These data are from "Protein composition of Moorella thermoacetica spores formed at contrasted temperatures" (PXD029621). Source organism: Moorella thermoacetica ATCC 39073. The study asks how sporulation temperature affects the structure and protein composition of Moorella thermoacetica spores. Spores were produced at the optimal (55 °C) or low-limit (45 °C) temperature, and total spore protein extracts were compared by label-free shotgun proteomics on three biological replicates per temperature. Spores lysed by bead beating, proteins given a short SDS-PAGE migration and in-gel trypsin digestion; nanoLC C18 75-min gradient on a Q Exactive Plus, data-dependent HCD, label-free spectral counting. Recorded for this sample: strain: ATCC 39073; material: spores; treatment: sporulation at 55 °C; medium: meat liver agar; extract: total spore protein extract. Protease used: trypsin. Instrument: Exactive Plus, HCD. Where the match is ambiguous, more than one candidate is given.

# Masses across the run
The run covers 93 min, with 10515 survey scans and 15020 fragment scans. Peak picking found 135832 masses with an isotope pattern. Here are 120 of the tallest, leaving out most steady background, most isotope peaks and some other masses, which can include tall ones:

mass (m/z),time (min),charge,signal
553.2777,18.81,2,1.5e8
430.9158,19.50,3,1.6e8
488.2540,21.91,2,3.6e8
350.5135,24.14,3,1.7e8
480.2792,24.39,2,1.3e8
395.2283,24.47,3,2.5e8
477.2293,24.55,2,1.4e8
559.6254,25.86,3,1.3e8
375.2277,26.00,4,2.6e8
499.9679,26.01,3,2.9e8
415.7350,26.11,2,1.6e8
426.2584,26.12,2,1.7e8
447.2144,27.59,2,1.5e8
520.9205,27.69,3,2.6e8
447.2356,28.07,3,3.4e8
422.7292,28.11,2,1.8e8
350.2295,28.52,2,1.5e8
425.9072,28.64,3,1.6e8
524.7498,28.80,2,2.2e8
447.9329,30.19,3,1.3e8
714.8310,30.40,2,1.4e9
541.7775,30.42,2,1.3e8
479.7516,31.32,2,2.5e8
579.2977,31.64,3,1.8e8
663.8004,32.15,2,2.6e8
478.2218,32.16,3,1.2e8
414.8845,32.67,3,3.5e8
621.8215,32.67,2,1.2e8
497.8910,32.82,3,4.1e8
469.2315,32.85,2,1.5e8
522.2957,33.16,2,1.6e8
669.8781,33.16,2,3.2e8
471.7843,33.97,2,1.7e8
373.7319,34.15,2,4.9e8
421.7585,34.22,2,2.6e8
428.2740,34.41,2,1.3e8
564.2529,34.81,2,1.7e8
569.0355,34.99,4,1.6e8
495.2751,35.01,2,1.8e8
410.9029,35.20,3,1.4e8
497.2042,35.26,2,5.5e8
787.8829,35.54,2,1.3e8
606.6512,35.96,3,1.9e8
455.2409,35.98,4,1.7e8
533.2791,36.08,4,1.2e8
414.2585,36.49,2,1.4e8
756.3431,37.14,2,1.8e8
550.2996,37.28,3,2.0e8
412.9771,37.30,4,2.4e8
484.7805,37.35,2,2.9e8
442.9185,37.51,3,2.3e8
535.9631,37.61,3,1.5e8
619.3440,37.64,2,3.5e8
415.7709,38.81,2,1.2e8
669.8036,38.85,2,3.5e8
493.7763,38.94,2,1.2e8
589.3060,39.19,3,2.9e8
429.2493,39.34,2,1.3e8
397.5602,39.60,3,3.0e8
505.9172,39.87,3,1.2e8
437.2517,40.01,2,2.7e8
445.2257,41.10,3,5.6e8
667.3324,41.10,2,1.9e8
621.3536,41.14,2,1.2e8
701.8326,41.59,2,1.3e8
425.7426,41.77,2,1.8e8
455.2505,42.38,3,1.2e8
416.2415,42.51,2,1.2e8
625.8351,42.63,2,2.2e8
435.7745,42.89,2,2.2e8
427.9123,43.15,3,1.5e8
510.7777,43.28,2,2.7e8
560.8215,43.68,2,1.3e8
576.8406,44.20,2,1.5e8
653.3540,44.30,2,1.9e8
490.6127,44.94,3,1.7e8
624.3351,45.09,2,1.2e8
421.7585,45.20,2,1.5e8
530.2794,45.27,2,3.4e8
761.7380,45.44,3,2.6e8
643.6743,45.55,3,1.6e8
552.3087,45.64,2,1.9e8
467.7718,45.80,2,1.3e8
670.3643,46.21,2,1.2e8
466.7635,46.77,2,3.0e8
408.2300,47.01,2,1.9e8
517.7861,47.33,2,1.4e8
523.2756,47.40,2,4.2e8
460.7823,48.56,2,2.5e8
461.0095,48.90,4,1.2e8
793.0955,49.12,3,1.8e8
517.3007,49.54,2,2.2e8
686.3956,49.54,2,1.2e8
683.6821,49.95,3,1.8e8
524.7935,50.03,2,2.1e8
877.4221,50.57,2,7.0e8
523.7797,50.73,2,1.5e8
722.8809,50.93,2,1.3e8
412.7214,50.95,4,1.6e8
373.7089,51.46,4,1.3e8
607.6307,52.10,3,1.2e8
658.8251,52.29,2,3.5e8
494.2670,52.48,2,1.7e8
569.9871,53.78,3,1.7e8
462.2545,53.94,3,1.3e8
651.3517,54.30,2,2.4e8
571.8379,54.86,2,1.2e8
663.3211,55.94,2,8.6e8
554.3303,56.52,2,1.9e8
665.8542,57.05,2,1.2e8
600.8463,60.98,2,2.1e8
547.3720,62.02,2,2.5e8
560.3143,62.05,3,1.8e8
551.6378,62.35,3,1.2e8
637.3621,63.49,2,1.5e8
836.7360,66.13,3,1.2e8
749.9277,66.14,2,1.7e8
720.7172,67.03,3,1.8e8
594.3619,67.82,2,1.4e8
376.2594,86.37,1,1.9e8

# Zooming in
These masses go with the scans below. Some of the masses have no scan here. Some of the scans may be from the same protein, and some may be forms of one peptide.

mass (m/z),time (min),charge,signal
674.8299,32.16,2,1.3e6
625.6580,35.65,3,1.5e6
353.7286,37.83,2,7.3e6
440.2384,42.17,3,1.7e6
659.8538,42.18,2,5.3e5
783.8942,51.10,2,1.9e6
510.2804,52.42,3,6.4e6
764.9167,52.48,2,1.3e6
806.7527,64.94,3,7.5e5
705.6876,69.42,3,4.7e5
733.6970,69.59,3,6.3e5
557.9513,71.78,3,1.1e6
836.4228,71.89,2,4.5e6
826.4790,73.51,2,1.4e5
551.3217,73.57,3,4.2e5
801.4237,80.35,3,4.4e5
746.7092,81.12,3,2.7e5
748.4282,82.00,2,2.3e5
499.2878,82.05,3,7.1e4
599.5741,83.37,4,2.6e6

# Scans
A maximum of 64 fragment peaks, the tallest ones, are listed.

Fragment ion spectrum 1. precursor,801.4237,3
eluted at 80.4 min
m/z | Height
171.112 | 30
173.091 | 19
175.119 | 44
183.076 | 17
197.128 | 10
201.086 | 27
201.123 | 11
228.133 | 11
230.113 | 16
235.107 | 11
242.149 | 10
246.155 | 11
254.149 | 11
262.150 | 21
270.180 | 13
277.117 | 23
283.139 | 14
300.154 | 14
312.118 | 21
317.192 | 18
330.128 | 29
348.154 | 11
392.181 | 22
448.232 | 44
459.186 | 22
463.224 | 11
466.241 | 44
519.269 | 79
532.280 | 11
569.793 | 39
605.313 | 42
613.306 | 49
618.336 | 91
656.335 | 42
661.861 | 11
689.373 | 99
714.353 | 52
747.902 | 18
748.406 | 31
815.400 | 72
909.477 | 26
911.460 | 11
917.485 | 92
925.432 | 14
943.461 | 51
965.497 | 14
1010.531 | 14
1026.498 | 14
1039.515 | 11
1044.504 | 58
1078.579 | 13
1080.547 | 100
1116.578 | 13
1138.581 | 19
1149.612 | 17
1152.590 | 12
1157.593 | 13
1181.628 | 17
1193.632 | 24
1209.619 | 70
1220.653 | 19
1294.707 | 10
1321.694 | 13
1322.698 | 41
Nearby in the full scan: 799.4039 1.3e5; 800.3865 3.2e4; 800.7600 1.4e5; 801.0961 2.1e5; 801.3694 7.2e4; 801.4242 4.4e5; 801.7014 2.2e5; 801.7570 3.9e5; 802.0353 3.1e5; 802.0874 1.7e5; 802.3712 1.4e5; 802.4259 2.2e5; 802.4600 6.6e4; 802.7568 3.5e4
Proposed peptide: VAEEARPGVTAGALYDLAVAMAAR, very high
Peak annotations: [(175.119, "y1"), (246.155, "y2"), (317.192, "y3"), (448.232, "y4"), (519.269, "y5"), (618.336, "y6"), (689.373, "y7"), (917.485, "y9"), (1080.547, "y10"), (1193.632, "y11"), (1321.694, "y13"), (1116.578, "y22++"), (171.112, "b2"), (300.154, "b3"), (656.335, "b6"), (909.477, "b9"), (1010.531, "b10"), (1138.581, "b12"), (569.793, "b12++"), (1209.619, "b13"), (605.313, "b13++"), (1322.698, "b14"), (661.861, "b14++"), (532.280, "b11-H2O++"), (1181.628, "a13"), (1294.707, "a14"), (173.091, "int. TA"), (201.123, "int. VT"), (230.113, "int. TAG"), (242.149, "int. GAL"), (254.149, "int. PGV"), (392.181, "int. LYD")]
Likely also present: EAEFFSFGTNDLTQTTFGFSR, 3+, precursor 801.37. Ions: b2 201.086, y2 262.150, b3 330.128, y4 466.241, y5 613.306, y6 714.353, y7 815.400, y8 943.461, y9 1044.504, y10 1157.593

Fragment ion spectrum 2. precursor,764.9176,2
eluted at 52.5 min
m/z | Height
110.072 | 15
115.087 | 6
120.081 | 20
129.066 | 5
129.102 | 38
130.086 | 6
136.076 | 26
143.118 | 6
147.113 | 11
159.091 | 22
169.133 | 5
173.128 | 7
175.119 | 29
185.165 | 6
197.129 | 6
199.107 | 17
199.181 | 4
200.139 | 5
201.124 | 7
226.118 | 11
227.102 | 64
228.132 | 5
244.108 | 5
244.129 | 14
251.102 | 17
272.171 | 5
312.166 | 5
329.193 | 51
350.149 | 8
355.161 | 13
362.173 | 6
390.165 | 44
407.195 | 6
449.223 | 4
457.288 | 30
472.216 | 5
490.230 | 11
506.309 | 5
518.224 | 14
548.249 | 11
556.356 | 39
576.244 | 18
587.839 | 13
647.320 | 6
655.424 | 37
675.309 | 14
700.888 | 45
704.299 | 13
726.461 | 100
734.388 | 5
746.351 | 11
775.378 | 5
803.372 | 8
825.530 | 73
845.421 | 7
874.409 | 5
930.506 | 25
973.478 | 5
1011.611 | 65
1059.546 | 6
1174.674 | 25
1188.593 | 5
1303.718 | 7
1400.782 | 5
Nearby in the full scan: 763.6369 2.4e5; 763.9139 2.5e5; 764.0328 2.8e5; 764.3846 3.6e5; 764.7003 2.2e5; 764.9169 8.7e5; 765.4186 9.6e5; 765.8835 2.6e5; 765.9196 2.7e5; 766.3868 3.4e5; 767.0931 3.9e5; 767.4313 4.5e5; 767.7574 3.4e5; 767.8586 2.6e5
Proposed peptide: GAPEYWVAVVKPGR, very high
Peak annotations: [(175.119, "y1"), (329.193, "y3"), (457.288, "y4"), (556.356, "y5"), (655.424, "y6"), (726.461, "y7"), (825.530, "y8"), (1011.611, "y9"), (506.309, "y9++"), (1174.674, "y10"), (587.839, "y10++"), (1303.718, "y11"), (700.888, "y12++"), (129.066, "b2"), (226.118, "b3"), (355.161, "b4"), (518.224, "b5"), (704.299, "b6"), (803.372, "b7"), (874.409, "b8"), (973.478, "b9"), (312.166, "y3-NH3"), (490.230, "a5"), (775.378, "a7"), (199.107, "int. PE-CO"), (227.102, "int. PE"), (350.149, "int. YW"), (390.165, "int. PEY"), (576.244, "int. PEYW"), (675.309, "int. PEYWV"), (746.351, "int. PEYWVA"), (136.076, "Imm-Y"), (159.091, "Imm-W")]
Likely also present: VGWEEPVAMTGGVAK, 2+, precursor 765.88. Ions: y1 147.113, b4 472.216, y8 734.388, y10 930.506, y11 1059.546, y12 1188.593

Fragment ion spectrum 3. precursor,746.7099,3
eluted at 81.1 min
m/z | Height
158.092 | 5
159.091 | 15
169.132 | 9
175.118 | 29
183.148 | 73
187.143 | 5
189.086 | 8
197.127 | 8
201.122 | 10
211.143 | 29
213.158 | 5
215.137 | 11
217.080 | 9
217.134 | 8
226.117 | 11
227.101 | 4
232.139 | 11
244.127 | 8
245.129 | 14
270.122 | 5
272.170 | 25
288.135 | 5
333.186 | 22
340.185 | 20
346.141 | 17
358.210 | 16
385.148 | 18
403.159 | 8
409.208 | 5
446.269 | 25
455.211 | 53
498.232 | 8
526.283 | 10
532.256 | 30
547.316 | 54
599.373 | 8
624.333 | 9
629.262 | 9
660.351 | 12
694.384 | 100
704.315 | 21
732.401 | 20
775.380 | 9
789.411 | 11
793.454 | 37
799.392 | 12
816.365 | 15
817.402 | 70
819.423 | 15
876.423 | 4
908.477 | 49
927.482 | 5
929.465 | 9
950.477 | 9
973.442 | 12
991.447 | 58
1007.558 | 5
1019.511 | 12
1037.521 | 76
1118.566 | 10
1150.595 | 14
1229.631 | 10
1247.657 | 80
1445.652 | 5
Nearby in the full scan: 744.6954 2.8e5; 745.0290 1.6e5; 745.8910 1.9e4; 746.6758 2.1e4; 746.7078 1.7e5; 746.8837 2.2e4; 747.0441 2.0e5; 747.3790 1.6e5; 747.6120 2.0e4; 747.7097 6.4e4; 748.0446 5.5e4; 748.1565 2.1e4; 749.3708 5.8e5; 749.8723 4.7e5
Proposed peptide: no confident match

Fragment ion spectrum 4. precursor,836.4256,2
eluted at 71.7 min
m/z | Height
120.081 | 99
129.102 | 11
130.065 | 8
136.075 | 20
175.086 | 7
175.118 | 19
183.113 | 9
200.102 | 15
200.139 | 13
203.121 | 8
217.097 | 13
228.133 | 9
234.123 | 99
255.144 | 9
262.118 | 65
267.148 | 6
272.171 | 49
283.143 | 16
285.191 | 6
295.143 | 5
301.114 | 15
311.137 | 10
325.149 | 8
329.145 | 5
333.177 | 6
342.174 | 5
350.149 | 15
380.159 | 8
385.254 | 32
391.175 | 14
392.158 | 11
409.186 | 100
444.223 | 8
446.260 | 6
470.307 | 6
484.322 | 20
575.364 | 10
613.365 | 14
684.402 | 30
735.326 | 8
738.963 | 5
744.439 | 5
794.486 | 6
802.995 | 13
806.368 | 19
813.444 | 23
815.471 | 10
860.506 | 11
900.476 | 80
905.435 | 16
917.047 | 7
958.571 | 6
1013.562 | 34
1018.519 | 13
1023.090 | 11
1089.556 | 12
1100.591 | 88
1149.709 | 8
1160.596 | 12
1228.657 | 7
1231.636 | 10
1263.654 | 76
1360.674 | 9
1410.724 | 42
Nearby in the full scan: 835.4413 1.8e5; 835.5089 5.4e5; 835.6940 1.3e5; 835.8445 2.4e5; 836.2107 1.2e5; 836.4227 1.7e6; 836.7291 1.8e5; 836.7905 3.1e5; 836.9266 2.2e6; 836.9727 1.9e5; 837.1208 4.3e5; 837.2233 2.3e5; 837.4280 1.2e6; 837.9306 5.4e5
Proposed peptide: NFFYSLSEAEVLPR, very high
Peak annotations: [(175.118, "y1"), (272.171, "y2"), (385.254, "y3"), (484.322, "y4"), (613.365, "y5"), (684.402, "y6"), (813.444, "y7"), (900.476, "y8"), (1013.562, "y9"), (1100.591, "y10"), (1263.654, "y11"), (1410.724, "y12"), (262.118, "b2"), (409.186, "b3"), (255.144, "y2-NH3"), (391.175, "b3-H2O"), (392.158, "b3-NH3"), (234.123, "a2"), (267.148, "int. FF-CO"), (283.143, "int. FY-CO"), (295.143, "int. FF"), (311.137, "int. FY"), (120.081, "Imm-F"), (136.075, "Imm-Y")]

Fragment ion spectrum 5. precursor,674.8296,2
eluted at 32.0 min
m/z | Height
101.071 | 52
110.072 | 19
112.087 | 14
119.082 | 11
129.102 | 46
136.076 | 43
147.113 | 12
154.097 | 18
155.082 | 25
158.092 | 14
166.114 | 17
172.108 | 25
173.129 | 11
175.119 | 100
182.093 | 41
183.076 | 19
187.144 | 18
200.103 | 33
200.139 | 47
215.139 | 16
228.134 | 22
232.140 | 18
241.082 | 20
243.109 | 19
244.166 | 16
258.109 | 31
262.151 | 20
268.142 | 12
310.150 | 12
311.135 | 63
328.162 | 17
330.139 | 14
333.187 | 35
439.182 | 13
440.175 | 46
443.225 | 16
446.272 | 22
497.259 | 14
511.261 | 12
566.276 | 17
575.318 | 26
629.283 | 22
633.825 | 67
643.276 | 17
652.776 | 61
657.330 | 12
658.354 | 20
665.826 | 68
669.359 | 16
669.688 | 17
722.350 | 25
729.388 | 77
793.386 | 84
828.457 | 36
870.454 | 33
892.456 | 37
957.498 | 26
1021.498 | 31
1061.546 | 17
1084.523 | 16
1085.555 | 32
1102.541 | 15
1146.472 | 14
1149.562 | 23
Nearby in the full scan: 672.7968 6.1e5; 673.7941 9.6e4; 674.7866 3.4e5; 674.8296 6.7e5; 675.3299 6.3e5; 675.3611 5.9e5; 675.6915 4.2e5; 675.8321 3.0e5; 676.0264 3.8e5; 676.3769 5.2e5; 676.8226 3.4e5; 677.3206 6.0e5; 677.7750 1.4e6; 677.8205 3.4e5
Proposed peptide: QAQEVAM(+15.99)EIASR, very high
Peak annotations: [(175.119, "y1"), (262.151, "y2"), (333.187, "y3"), (446.272, "y4"), (575.318, "y5"), (722.350, "y6"), (793.386, "y7"), (892.456, "y8"), (1021.498, "y9"), (1149.562, "y10"), (200.103, "b2"), (328.162, "b3"), (158.092, "y1-NH3"), (658.354, "y6-CH4SO"), (729.388, "y7-CH4SO"), (828.457, "y8-CH4SO"), (957.498, "y9-CH4SO"), (1085.555, "y10-CH4SO"), (566.276, "y10-H2O++"), (182.093, "b2-H2O"), (183.076, "b2-NH3"), (310.150, "b3-H2O"), (311.135, "b3-NH3"), (440.175, "b4-NH3"), (101.071, "a1"), (172.108, "a2"), (665.826, "prec-H2O++"), (258.109, "int. QE"), (112.087, "Imm-R-NH3")]

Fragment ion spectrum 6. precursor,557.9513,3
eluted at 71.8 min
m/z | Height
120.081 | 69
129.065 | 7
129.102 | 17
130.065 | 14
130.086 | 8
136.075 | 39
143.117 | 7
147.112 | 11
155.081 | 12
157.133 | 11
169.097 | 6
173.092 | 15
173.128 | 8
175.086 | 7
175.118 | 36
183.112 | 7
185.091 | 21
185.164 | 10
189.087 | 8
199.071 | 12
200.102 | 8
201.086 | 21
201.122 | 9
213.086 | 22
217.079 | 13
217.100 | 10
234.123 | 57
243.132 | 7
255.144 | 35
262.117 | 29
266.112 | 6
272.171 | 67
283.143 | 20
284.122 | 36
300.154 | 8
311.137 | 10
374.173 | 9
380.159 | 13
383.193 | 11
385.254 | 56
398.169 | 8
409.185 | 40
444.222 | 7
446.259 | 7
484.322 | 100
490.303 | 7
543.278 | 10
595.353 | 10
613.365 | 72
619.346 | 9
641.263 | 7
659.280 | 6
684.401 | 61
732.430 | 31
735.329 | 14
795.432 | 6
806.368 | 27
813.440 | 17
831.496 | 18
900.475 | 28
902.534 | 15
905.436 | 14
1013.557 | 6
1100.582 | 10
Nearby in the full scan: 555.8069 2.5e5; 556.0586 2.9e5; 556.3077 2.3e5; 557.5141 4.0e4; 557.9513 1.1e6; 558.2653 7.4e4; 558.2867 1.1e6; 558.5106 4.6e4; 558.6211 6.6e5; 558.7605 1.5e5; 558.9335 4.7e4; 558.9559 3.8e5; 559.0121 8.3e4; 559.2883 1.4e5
Same neutral mass as scan 4, at another charge and at about the same time. Shared peaks include that scan's y3, y4, y5, y6, y7, y8, y9 and y10.
Proposed peptide: NFFYSLSEAEVLPR, very high
Peak annotations: [(175.118, "y1"), (272.171, "y2"), (385.254, "y3"), (484.322, "y4"), (613.365, "y5"), (684.401, "y6"), (813.440, "y7"), (900.475, "y8"), (1013.557, "y9"), (1100.582, "y10"), (262.117, "b2"), (409.185, "b3"), (659.280, "b5"), (255.144, "y2-NH3"), (595.353, "y5-H2O"), (795.432, "y7-H2O"), (641.263, "b5-H2O"), (234.123, "a2"), (173.092, "int. EA-CO"), (173.128, "int. SL-CO"), (183.112, "int. SL-H2O"), (201.086, "int. EA"), (201.122, "int. SL"), (283.143, "int. FY-CO"), (300.154, "int. AEV"), (311.137, "int. FY"), (380.159, "int. FYS-H2O"), (398.169, "int. FYS"), (120.081, "Imm-F"), (136.075, "Imm-Y")]
Likely also present: GAAIEAAALVAC(+57.02)ELGEK, 3+, precursor 558.29. Ions: b2 129.065, y1 147.112, b3 200.102, y4 446.259, y6 735.329, y7 806.368, y8 905.436

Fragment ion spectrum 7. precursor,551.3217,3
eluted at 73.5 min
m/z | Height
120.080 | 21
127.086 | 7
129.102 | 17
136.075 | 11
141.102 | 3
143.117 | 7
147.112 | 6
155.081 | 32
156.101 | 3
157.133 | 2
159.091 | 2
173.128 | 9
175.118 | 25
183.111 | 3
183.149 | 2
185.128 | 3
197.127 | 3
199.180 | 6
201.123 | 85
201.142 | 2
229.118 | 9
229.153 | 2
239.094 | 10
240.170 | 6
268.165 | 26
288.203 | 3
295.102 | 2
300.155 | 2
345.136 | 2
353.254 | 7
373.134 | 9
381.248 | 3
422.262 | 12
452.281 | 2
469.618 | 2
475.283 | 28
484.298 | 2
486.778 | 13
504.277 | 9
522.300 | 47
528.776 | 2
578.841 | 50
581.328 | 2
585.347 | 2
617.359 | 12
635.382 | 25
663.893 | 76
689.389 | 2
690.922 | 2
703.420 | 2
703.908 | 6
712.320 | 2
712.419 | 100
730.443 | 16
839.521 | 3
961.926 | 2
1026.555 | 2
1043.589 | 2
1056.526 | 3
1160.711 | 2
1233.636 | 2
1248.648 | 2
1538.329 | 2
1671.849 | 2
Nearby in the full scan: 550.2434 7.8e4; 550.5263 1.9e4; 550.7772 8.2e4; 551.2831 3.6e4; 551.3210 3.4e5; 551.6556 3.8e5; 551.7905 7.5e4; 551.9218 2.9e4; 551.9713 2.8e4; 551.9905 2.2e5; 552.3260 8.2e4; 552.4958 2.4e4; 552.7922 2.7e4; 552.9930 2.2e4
Proposed peptide: DIPGLLAEAGLTGLRR, very high
Peak annotations: [(175.118, "y1"), (422.262, "y8++"), (486.778, "y9++"), (1043.589, "y10"), (522.300, "y10++"), (578.841, "y11++"), (635.382, "y12++"), (663.893, "y13++"), (712.419, "y14++"), (475.283, "y14+++"), (229.118, "b2"), (484.298, "y4-NH3"), (585.347, "y5-NH3"), (1026.555, "y10-NH3"), (703.420, "y14-H2O++"), (703.908, "y14-NH3++"), (201.123, "a2"), (127.086, "int. PG-CO"), (155.081, "int. PG"), (157.133, "int. LA-CO"), (185.128, "int. LA"), (268.165, "int. IPG"), (381.248, "int. IPGL"), (452.281, "int. PGLLA"), (581.328, "int. PGLLAE")]

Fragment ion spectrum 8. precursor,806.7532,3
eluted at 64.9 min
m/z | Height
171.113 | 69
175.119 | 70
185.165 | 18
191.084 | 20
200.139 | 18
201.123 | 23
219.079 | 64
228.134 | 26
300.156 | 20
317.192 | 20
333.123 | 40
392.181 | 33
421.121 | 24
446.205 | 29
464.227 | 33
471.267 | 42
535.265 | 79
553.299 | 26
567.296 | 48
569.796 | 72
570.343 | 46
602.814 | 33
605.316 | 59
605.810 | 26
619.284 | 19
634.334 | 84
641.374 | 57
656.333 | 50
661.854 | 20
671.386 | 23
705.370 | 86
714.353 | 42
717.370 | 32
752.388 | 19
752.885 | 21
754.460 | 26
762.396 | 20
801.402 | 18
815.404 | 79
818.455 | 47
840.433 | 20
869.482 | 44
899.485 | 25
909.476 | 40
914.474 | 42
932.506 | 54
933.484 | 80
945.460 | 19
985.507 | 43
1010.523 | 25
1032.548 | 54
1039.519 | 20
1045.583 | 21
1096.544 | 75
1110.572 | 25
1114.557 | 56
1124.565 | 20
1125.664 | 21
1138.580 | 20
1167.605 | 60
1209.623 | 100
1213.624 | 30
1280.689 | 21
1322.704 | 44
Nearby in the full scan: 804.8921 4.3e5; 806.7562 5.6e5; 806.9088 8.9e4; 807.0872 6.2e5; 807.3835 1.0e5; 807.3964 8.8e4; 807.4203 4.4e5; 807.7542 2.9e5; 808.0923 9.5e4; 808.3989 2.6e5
Against scan 1, this peptide measures about 15.99 Da heavier. The peaks in common include that scan's b12, b12++, b13, b13++, b14, b14++, y1 and y3. Moved by the same mass: scan 1's y4 to 464.227, y5 to 535.265, y6 to 634.334, y7 to 705.370, y9 to 933.484.
Proposed peptide: VAEEARPGVTAGALYDLAVAM(+15.99)AAR, very high
Peak annotations: [(175.119, "y1"), (317.192, "y3"), (464.227, "y4"), (535.265, "y5"), (634.334, "y6"), (705.370, "y7"), (818.455, "y8"), (933.484, "y9"), (1096.544, "y10"), (1124.565, "y22++"), (171.113, "b2"), (300.156, "b3"), (656.333, "b6"), (909.476, "b9"), (1010.523, "b10"), (1138.580, "b12"), (569.796, "b12++"), (1209.623, "b13"), (605.316, "b13++"), (1322.704, "b14"), (661.854, "b14++"), (471.267, "y5-CH4SO"), (641.374, "y7-CH4SO"), (754.460, "y8-CH4SO"), (869.482, "y9-CH4SO"), (1032.548, "y10-CH4SO"), (191.084, "int. AM(+15.99)-CO"), (201.123, "int. VT"), (219.079, "int. AM(+15.99)"), (392.181, "int. LYD")]

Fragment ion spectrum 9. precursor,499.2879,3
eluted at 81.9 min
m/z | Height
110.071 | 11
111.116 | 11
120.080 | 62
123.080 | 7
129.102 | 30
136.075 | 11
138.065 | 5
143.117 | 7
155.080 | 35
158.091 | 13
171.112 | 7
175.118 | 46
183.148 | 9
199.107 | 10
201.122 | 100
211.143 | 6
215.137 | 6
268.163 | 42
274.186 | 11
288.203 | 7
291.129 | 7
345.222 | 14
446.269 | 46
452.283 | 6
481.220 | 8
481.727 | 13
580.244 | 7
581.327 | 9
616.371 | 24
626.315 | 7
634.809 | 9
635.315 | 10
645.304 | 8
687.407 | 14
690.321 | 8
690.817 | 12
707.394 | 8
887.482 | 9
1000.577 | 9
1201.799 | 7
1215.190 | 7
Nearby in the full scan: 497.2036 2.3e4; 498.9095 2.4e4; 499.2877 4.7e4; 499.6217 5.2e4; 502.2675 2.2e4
Proposed peptide: DIPGLLAEAGLTGLR, very high
Peak annotations: [(175.118, "y1"), (288.203, "y2"), (345.222, "y3"), (446.269, "y4"), (616.371, "y6"), (687.407, "y7"), (887.482, "y9"), (1000.577, "y10"), (158.091, "y1-NH3"), (201.122, "a2"), (143.117, "int. GL-CO"), (155.080, "int. PG"), (171.112, "int. GL"), (183.148, "int. IP-CO"), (211.143, "int. IP"), (215.137, "int. LT"), (268.163, "int. IPG"), (452.283, "int. PGLLA"), (581.327, "int. PGLLAE")]

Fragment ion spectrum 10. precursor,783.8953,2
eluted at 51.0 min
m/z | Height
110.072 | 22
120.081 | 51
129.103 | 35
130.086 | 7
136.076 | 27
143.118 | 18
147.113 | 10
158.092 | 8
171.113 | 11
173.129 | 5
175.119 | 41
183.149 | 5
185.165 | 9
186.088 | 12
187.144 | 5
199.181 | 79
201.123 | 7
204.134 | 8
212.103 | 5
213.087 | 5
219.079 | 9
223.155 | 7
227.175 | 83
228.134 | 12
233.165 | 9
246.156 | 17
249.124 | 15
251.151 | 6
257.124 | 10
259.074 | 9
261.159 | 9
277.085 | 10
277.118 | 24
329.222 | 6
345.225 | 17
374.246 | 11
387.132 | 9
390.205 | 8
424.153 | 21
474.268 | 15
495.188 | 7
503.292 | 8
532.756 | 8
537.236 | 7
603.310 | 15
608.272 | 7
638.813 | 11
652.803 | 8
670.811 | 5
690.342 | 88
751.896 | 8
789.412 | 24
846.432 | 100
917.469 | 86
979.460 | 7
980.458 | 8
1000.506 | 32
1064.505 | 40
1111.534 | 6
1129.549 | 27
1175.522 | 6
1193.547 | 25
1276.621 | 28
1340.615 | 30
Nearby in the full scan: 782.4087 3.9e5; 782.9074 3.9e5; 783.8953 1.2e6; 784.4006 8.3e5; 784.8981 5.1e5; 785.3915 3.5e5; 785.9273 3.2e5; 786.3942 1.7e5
Proposed peptide: ILFEM(+15.99)AGVSEEVAR, very high
Peak annotations: [(175.119, "y1"), (246.156, "y2"), (345.225, "y3"), (474.268, "y4"), (603.310, "y5"), (690.342, "y6"), (789.412, "y7"), (846.432, "y8"), (917.469, "y9"), (1064.505, "y10"), (532.756, "y10++"), (1193.547, "y11"), (1340.615, "y12"), (670.811, "y12++"), (227.175, "b2"), (374.246, "b3"), (503.292, "b4"), (158.092, "y1-NH3"), (1000.506, "y10-CH4SO"), (1129.549, "y11-CH4SO"), (1276.621, "y12-CH4SO"), (638.813, "y12-CH4SO++"), (199.181, "a2"), (751.896, "prec-CH4SO++"), (143.118, "int. VA-CO"), (171.113, "int. VA"), (219.079, "int. M(+15.99)A"), (228.134, "int. AGV"), (233.165, "int. LF-CO"), (249.124, "int. FE-CO"), (259.074, "int. EM(+15.99)-H2O"), (261.159, "int. LF"), (277.085, "int. EM(+15.99)"), (277.118, "int. FE"), (390.205, "int. LFE"), (424.153, "int. FEM(+15.99)"), (495.188, "int. FEM(+15.99)A"), (537.236, "int. LFEM(+15.99)"), (120.081, "Imm-F")]

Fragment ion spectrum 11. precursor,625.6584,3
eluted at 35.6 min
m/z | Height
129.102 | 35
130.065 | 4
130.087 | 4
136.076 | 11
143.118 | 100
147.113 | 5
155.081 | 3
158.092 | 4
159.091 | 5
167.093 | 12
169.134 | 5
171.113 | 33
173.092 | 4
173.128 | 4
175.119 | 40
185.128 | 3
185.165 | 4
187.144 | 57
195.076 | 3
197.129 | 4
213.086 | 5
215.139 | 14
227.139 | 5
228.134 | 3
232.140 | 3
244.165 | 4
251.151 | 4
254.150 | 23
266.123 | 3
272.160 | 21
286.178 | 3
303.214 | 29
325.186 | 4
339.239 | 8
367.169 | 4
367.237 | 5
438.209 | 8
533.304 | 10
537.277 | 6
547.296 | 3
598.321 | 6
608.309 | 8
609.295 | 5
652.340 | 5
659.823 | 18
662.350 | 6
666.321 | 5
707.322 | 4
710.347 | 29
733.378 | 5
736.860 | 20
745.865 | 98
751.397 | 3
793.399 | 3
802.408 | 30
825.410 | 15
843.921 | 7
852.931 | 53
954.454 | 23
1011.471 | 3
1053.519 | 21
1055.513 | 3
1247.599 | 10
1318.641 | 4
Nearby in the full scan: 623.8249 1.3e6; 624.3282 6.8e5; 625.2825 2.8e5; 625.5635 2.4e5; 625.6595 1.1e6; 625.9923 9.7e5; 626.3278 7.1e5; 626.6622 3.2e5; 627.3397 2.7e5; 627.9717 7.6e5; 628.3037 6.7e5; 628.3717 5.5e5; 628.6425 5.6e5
Proposed peptide: no peptide assigned

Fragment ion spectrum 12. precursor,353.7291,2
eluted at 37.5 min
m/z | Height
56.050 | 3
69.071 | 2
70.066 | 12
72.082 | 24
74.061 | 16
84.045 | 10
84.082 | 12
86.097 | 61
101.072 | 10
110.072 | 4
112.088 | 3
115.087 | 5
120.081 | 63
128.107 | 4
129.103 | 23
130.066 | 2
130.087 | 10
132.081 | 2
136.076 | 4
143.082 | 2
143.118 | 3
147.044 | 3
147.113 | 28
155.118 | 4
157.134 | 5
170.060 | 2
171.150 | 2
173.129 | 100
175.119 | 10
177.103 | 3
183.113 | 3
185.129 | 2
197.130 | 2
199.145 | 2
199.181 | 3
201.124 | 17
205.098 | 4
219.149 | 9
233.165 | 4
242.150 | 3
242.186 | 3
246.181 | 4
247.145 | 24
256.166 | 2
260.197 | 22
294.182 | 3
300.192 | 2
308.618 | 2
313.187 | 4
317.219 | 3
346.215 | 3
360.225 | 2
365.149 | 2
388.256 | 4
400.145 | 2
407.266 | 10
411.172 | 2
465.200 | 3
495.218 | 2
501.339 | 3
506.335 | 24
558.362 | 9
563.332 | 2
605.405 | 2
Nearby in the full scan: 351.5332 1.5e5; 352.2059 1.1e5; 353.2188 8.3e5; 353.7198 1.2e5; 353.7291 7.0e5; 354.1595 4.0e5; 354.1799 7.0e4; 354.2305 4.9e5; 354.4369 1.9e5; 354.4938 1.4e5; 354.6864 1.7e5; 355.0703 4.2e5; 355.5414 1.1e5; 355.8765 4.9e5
Proposed peptide: no reliable match

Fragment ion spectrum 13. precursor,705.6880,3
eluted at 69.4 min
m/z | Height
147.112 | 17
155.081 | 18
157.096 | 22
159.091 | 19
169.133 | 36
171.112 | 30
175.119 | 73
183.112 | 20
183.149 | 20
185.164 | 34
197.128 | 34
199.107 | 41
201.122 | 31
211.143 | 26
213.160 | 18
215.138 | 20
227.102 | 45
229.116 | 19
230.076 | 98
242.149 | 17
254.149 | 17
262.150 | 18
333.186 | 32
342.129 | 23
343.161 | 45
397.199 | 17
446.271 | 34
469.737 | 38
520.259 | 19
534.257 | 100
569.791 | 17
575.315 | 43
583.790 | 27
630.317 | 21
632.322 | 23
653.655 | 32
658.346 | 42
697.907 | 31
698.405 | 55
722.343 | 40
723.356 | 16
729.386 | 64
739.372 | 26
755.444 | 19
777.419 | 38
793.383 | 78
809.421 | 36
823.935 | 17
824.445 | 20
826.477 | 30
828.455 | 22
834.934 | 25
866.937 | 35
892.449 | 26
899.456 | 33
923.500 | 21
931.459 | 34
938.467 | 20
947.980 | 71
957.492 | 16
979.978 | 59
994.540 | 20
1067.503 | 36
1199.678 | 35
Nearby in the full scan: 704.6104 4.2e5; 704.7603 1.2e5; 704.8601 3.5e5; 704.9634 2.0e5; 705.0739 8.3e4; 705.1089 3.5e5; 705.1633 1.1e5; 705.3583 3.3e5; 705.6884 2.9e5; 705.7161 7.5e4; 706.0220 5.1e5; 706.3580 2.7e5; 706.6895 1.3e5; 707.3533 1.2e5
Relative to scan 5, this peptide measures about 766.40 Da heavier. Shared peaks include that scan's y1, y2, y3, y4, y5, y6, y7 and y8.
Proposed peptide: GVPEDLRQAQEVAM(+15.99)EIASR, very high
Peak annotations: [(175.119, "y1"), (262.150, "y2"), (333.186, "y3"), (446.271, "y4"), (575.315, "y5"), (722.343, "y6"), (793.383, "y7"), (397.199, "y7++"), (892.449, "y8"), (809.421, "y14++"), (866.937, "y15++"), (931.459, "y16++"), (979.978, "y17++"), (653.655, "y17+++"), (157.096, "b2"), (254.149, "b3"), (658.346, "y6-CH4SO"), (729.386, "y7-CH4SO"), (828.455, "y8-CH4SO"), (957.492, "y9-CH4SO"), (777.419, "y14-CH4SO++"), (834.934, "y15-CH4SO++"), (899.456, "y16-CH4SO++"), (947.980, "y17-CH4SO++"), (342.129, "int. PED"), (739.372, "int. PEDLRQ")]

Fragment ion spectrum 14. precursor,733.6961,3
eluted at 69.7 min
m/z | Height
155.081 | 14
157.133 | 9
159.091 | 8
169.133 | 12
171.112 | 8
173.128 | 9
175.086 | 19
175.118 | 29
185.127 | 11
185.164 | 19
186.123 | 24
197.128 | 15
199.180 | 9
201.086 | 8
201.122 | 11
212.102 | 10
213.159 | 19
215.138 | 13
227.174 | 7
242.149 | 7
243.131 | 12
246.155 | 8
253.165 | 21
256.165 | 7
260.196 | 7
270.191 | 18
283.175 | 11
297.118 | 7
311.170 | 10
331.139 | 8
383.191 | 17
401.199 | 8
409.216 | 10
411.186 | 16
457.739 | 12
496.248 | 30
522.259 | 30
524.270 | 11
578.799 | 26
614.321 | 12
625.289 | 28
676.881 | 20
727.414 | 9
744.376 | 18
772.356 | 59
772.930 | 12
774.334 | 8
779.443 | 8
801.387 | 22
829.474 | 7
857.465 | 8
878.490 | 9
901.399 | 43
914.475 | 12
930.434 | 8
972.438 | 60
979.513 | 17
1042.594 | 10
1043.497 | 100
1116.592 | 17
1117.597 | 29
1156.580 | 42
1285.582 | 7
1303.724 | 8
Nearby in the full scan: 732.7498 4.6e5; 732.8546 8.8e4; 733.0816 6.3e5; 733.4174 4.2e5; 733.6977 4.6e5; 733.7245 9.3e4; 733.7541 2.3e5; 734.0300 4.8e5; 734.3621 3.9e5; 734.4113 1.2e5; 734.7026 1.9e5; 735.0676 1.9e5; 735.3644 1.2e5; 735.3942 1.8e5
Proposed peptide: IRPGM(+15.99)TELEIAAEFESYAR, very high
Peak annotations: [(175.118, "y1"), (246.155, "y2"), (409.216, "y3"), (496.248, "y4"), (625.289, "y5"), (772.356, "y6"), (901.399, "y7"), (972.438, "y8"), (1285.582, "y11"), (270.191, "b2"), (801.387, "b7"), (401.199, "b7++"), (914.475, "b8"), (457.739, "b8++"), (1043.497, "b9"), (522.259, "b9++"), (1156.580, "b10"), (578.799, "b10++"), (614.321, "b11++"), (253.165, "b2-NH3"), (979.513, "b9-CH4SO"), (155.081, "int. PG"), (157.133, "int. IA-CO"), (185.127, "int. IA"), (201.086, "int. AE"), (215.138, "int. EL-CO"), (243.131, "int. EL"), (256.165, "int. IAA")]

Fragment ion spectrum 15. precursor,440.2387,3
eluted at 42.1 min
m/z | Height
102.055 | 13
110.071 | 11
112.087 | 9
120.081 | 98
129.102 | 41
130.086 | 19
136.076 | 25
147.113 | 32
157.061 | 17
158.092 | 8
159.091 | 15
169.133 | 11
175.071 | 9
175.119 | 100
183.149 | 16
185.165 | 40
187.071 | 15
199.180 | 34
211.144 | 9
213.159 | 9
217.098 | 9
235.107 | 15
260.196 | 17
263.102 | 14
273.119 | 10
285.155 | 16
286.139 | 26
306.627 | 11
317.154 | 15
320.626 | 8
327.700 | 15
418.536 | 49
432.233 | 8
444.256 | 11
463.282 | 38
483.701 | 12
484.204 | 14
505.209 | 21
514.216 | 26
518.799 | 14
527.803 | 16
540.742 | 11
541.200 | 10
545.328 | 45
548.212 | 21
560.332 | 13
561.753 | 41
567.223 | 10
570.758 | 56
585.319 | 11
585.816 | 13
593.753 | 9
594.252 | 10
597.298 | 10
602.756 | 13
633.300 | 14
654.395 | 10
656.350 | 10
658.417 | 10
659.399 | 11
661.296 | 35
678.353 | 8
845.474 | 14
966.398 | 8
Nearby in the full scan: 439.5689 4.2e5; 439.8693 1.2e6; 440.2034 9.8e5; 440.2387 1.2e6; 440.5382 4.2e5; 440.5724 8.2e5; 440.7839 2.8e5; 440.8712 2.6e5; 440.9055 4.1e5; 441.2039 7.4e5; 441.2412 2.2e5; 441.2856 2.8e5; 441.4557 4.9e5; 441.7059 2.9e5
Proposed peptide: M(+15.99)DRELIGEVIK, high
Peak annotations: [(147.113, "y1"), (260.196, "y2"), (545.328, "y5"), (658.417, "y6"), (548.212, "b4"), (661.296, "b5"), (129.102, "y1-H2O"), (130.086, "y1-NH3"), (597.298, "b5-CH4SO"), (633.300, "a5"), (102.055, "Imm-E"), (112.087, "Imm-R-NH3")]

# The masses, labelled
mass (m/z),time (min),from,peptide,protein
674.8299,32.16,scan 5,QAQEVAM(+15.99)EIASR,Peptidase M24 (Q2RHH6)
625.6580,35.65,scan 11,unknown,-
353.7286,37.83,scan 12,unknown,-
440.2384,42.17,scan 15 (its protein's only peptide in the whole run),M(+15.99)DRELIGEVIK,"Predicted sulfurylase small subunit, molybdopterin cytosine dinucleotide biosynthesis (Q2RGY8) (rests on one peptide)"
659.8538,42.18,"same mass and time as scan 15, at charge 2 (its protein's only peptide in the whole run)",M(+15.99)DRELIGEVIK,"Predicted sulfurylase small subunit, molybdopterin cytosine dinucleotide biosynthesis (Q2RGY8) (rests on one peptide)"
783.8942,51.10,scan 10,ILFEM(+15.99)AGVSEEVAR,rplP
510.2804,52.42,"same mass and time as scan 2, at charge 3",GAPEYWVAVVKPGR,rplP
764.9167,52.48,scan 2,GAPEYWVAVVKPGR,rplP
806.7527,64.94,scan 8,VAEEARPGVTAGALYDLAVAM(+15.99)AAR,Peptidase M24 (Q2RHH6)
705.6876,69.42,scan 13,GVPEDLRQAQEVAM(+15.99)EIASR,Peptidase M24 (Q2RHH6)
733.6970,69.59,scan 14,IRPGM(+15.99)TELEIAAEFESYAR,Peptidase M24 (Q2RHH6)
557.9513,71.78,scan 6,NFFYSLSEAEVLPR,SirA-like protein (Q2RM76)
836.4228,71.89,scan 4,NFFYSLSEAEVLPR,SirA-like protein (Q2RM76)
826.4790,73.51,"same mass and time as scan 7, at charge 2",DIPGLLAEAGLTGLRR,Peptidase M24 (Q2RHH6)
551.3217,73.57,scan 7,DIPGLLAEAGLTGLRR,Peptidase M24 (Q2RHH6)
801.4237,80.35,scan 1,VAEEARPGVTAGALYDLAVAMAAR,Peptidase M24 (Q2RHH6)
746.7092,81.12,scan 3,unknown,-
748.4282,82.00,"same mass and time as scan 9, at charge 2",DIPGLLAEAGLTGLR,Peptidase M24 (Q2RHH6)
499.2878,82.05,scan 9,DIPGLLAEAGLTGLR,Peptidase M24 (Q2RHH6)
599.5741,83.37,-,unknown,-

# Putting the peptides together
- Scans 1, 5, 7, 8, 9, 13 and 14: 6 peptides of Peptidase M24 (Moth_1813, Q2RHH6). These scans cover residues 83-98, 163-181 and 266-308 of its 385 residues.
- Scans 2 and 10: 2 peptides of Large ribosomal subunit protein uL16 (rplP, Q2RFQ4). These scans cover residues 88-115 of its 144 residues.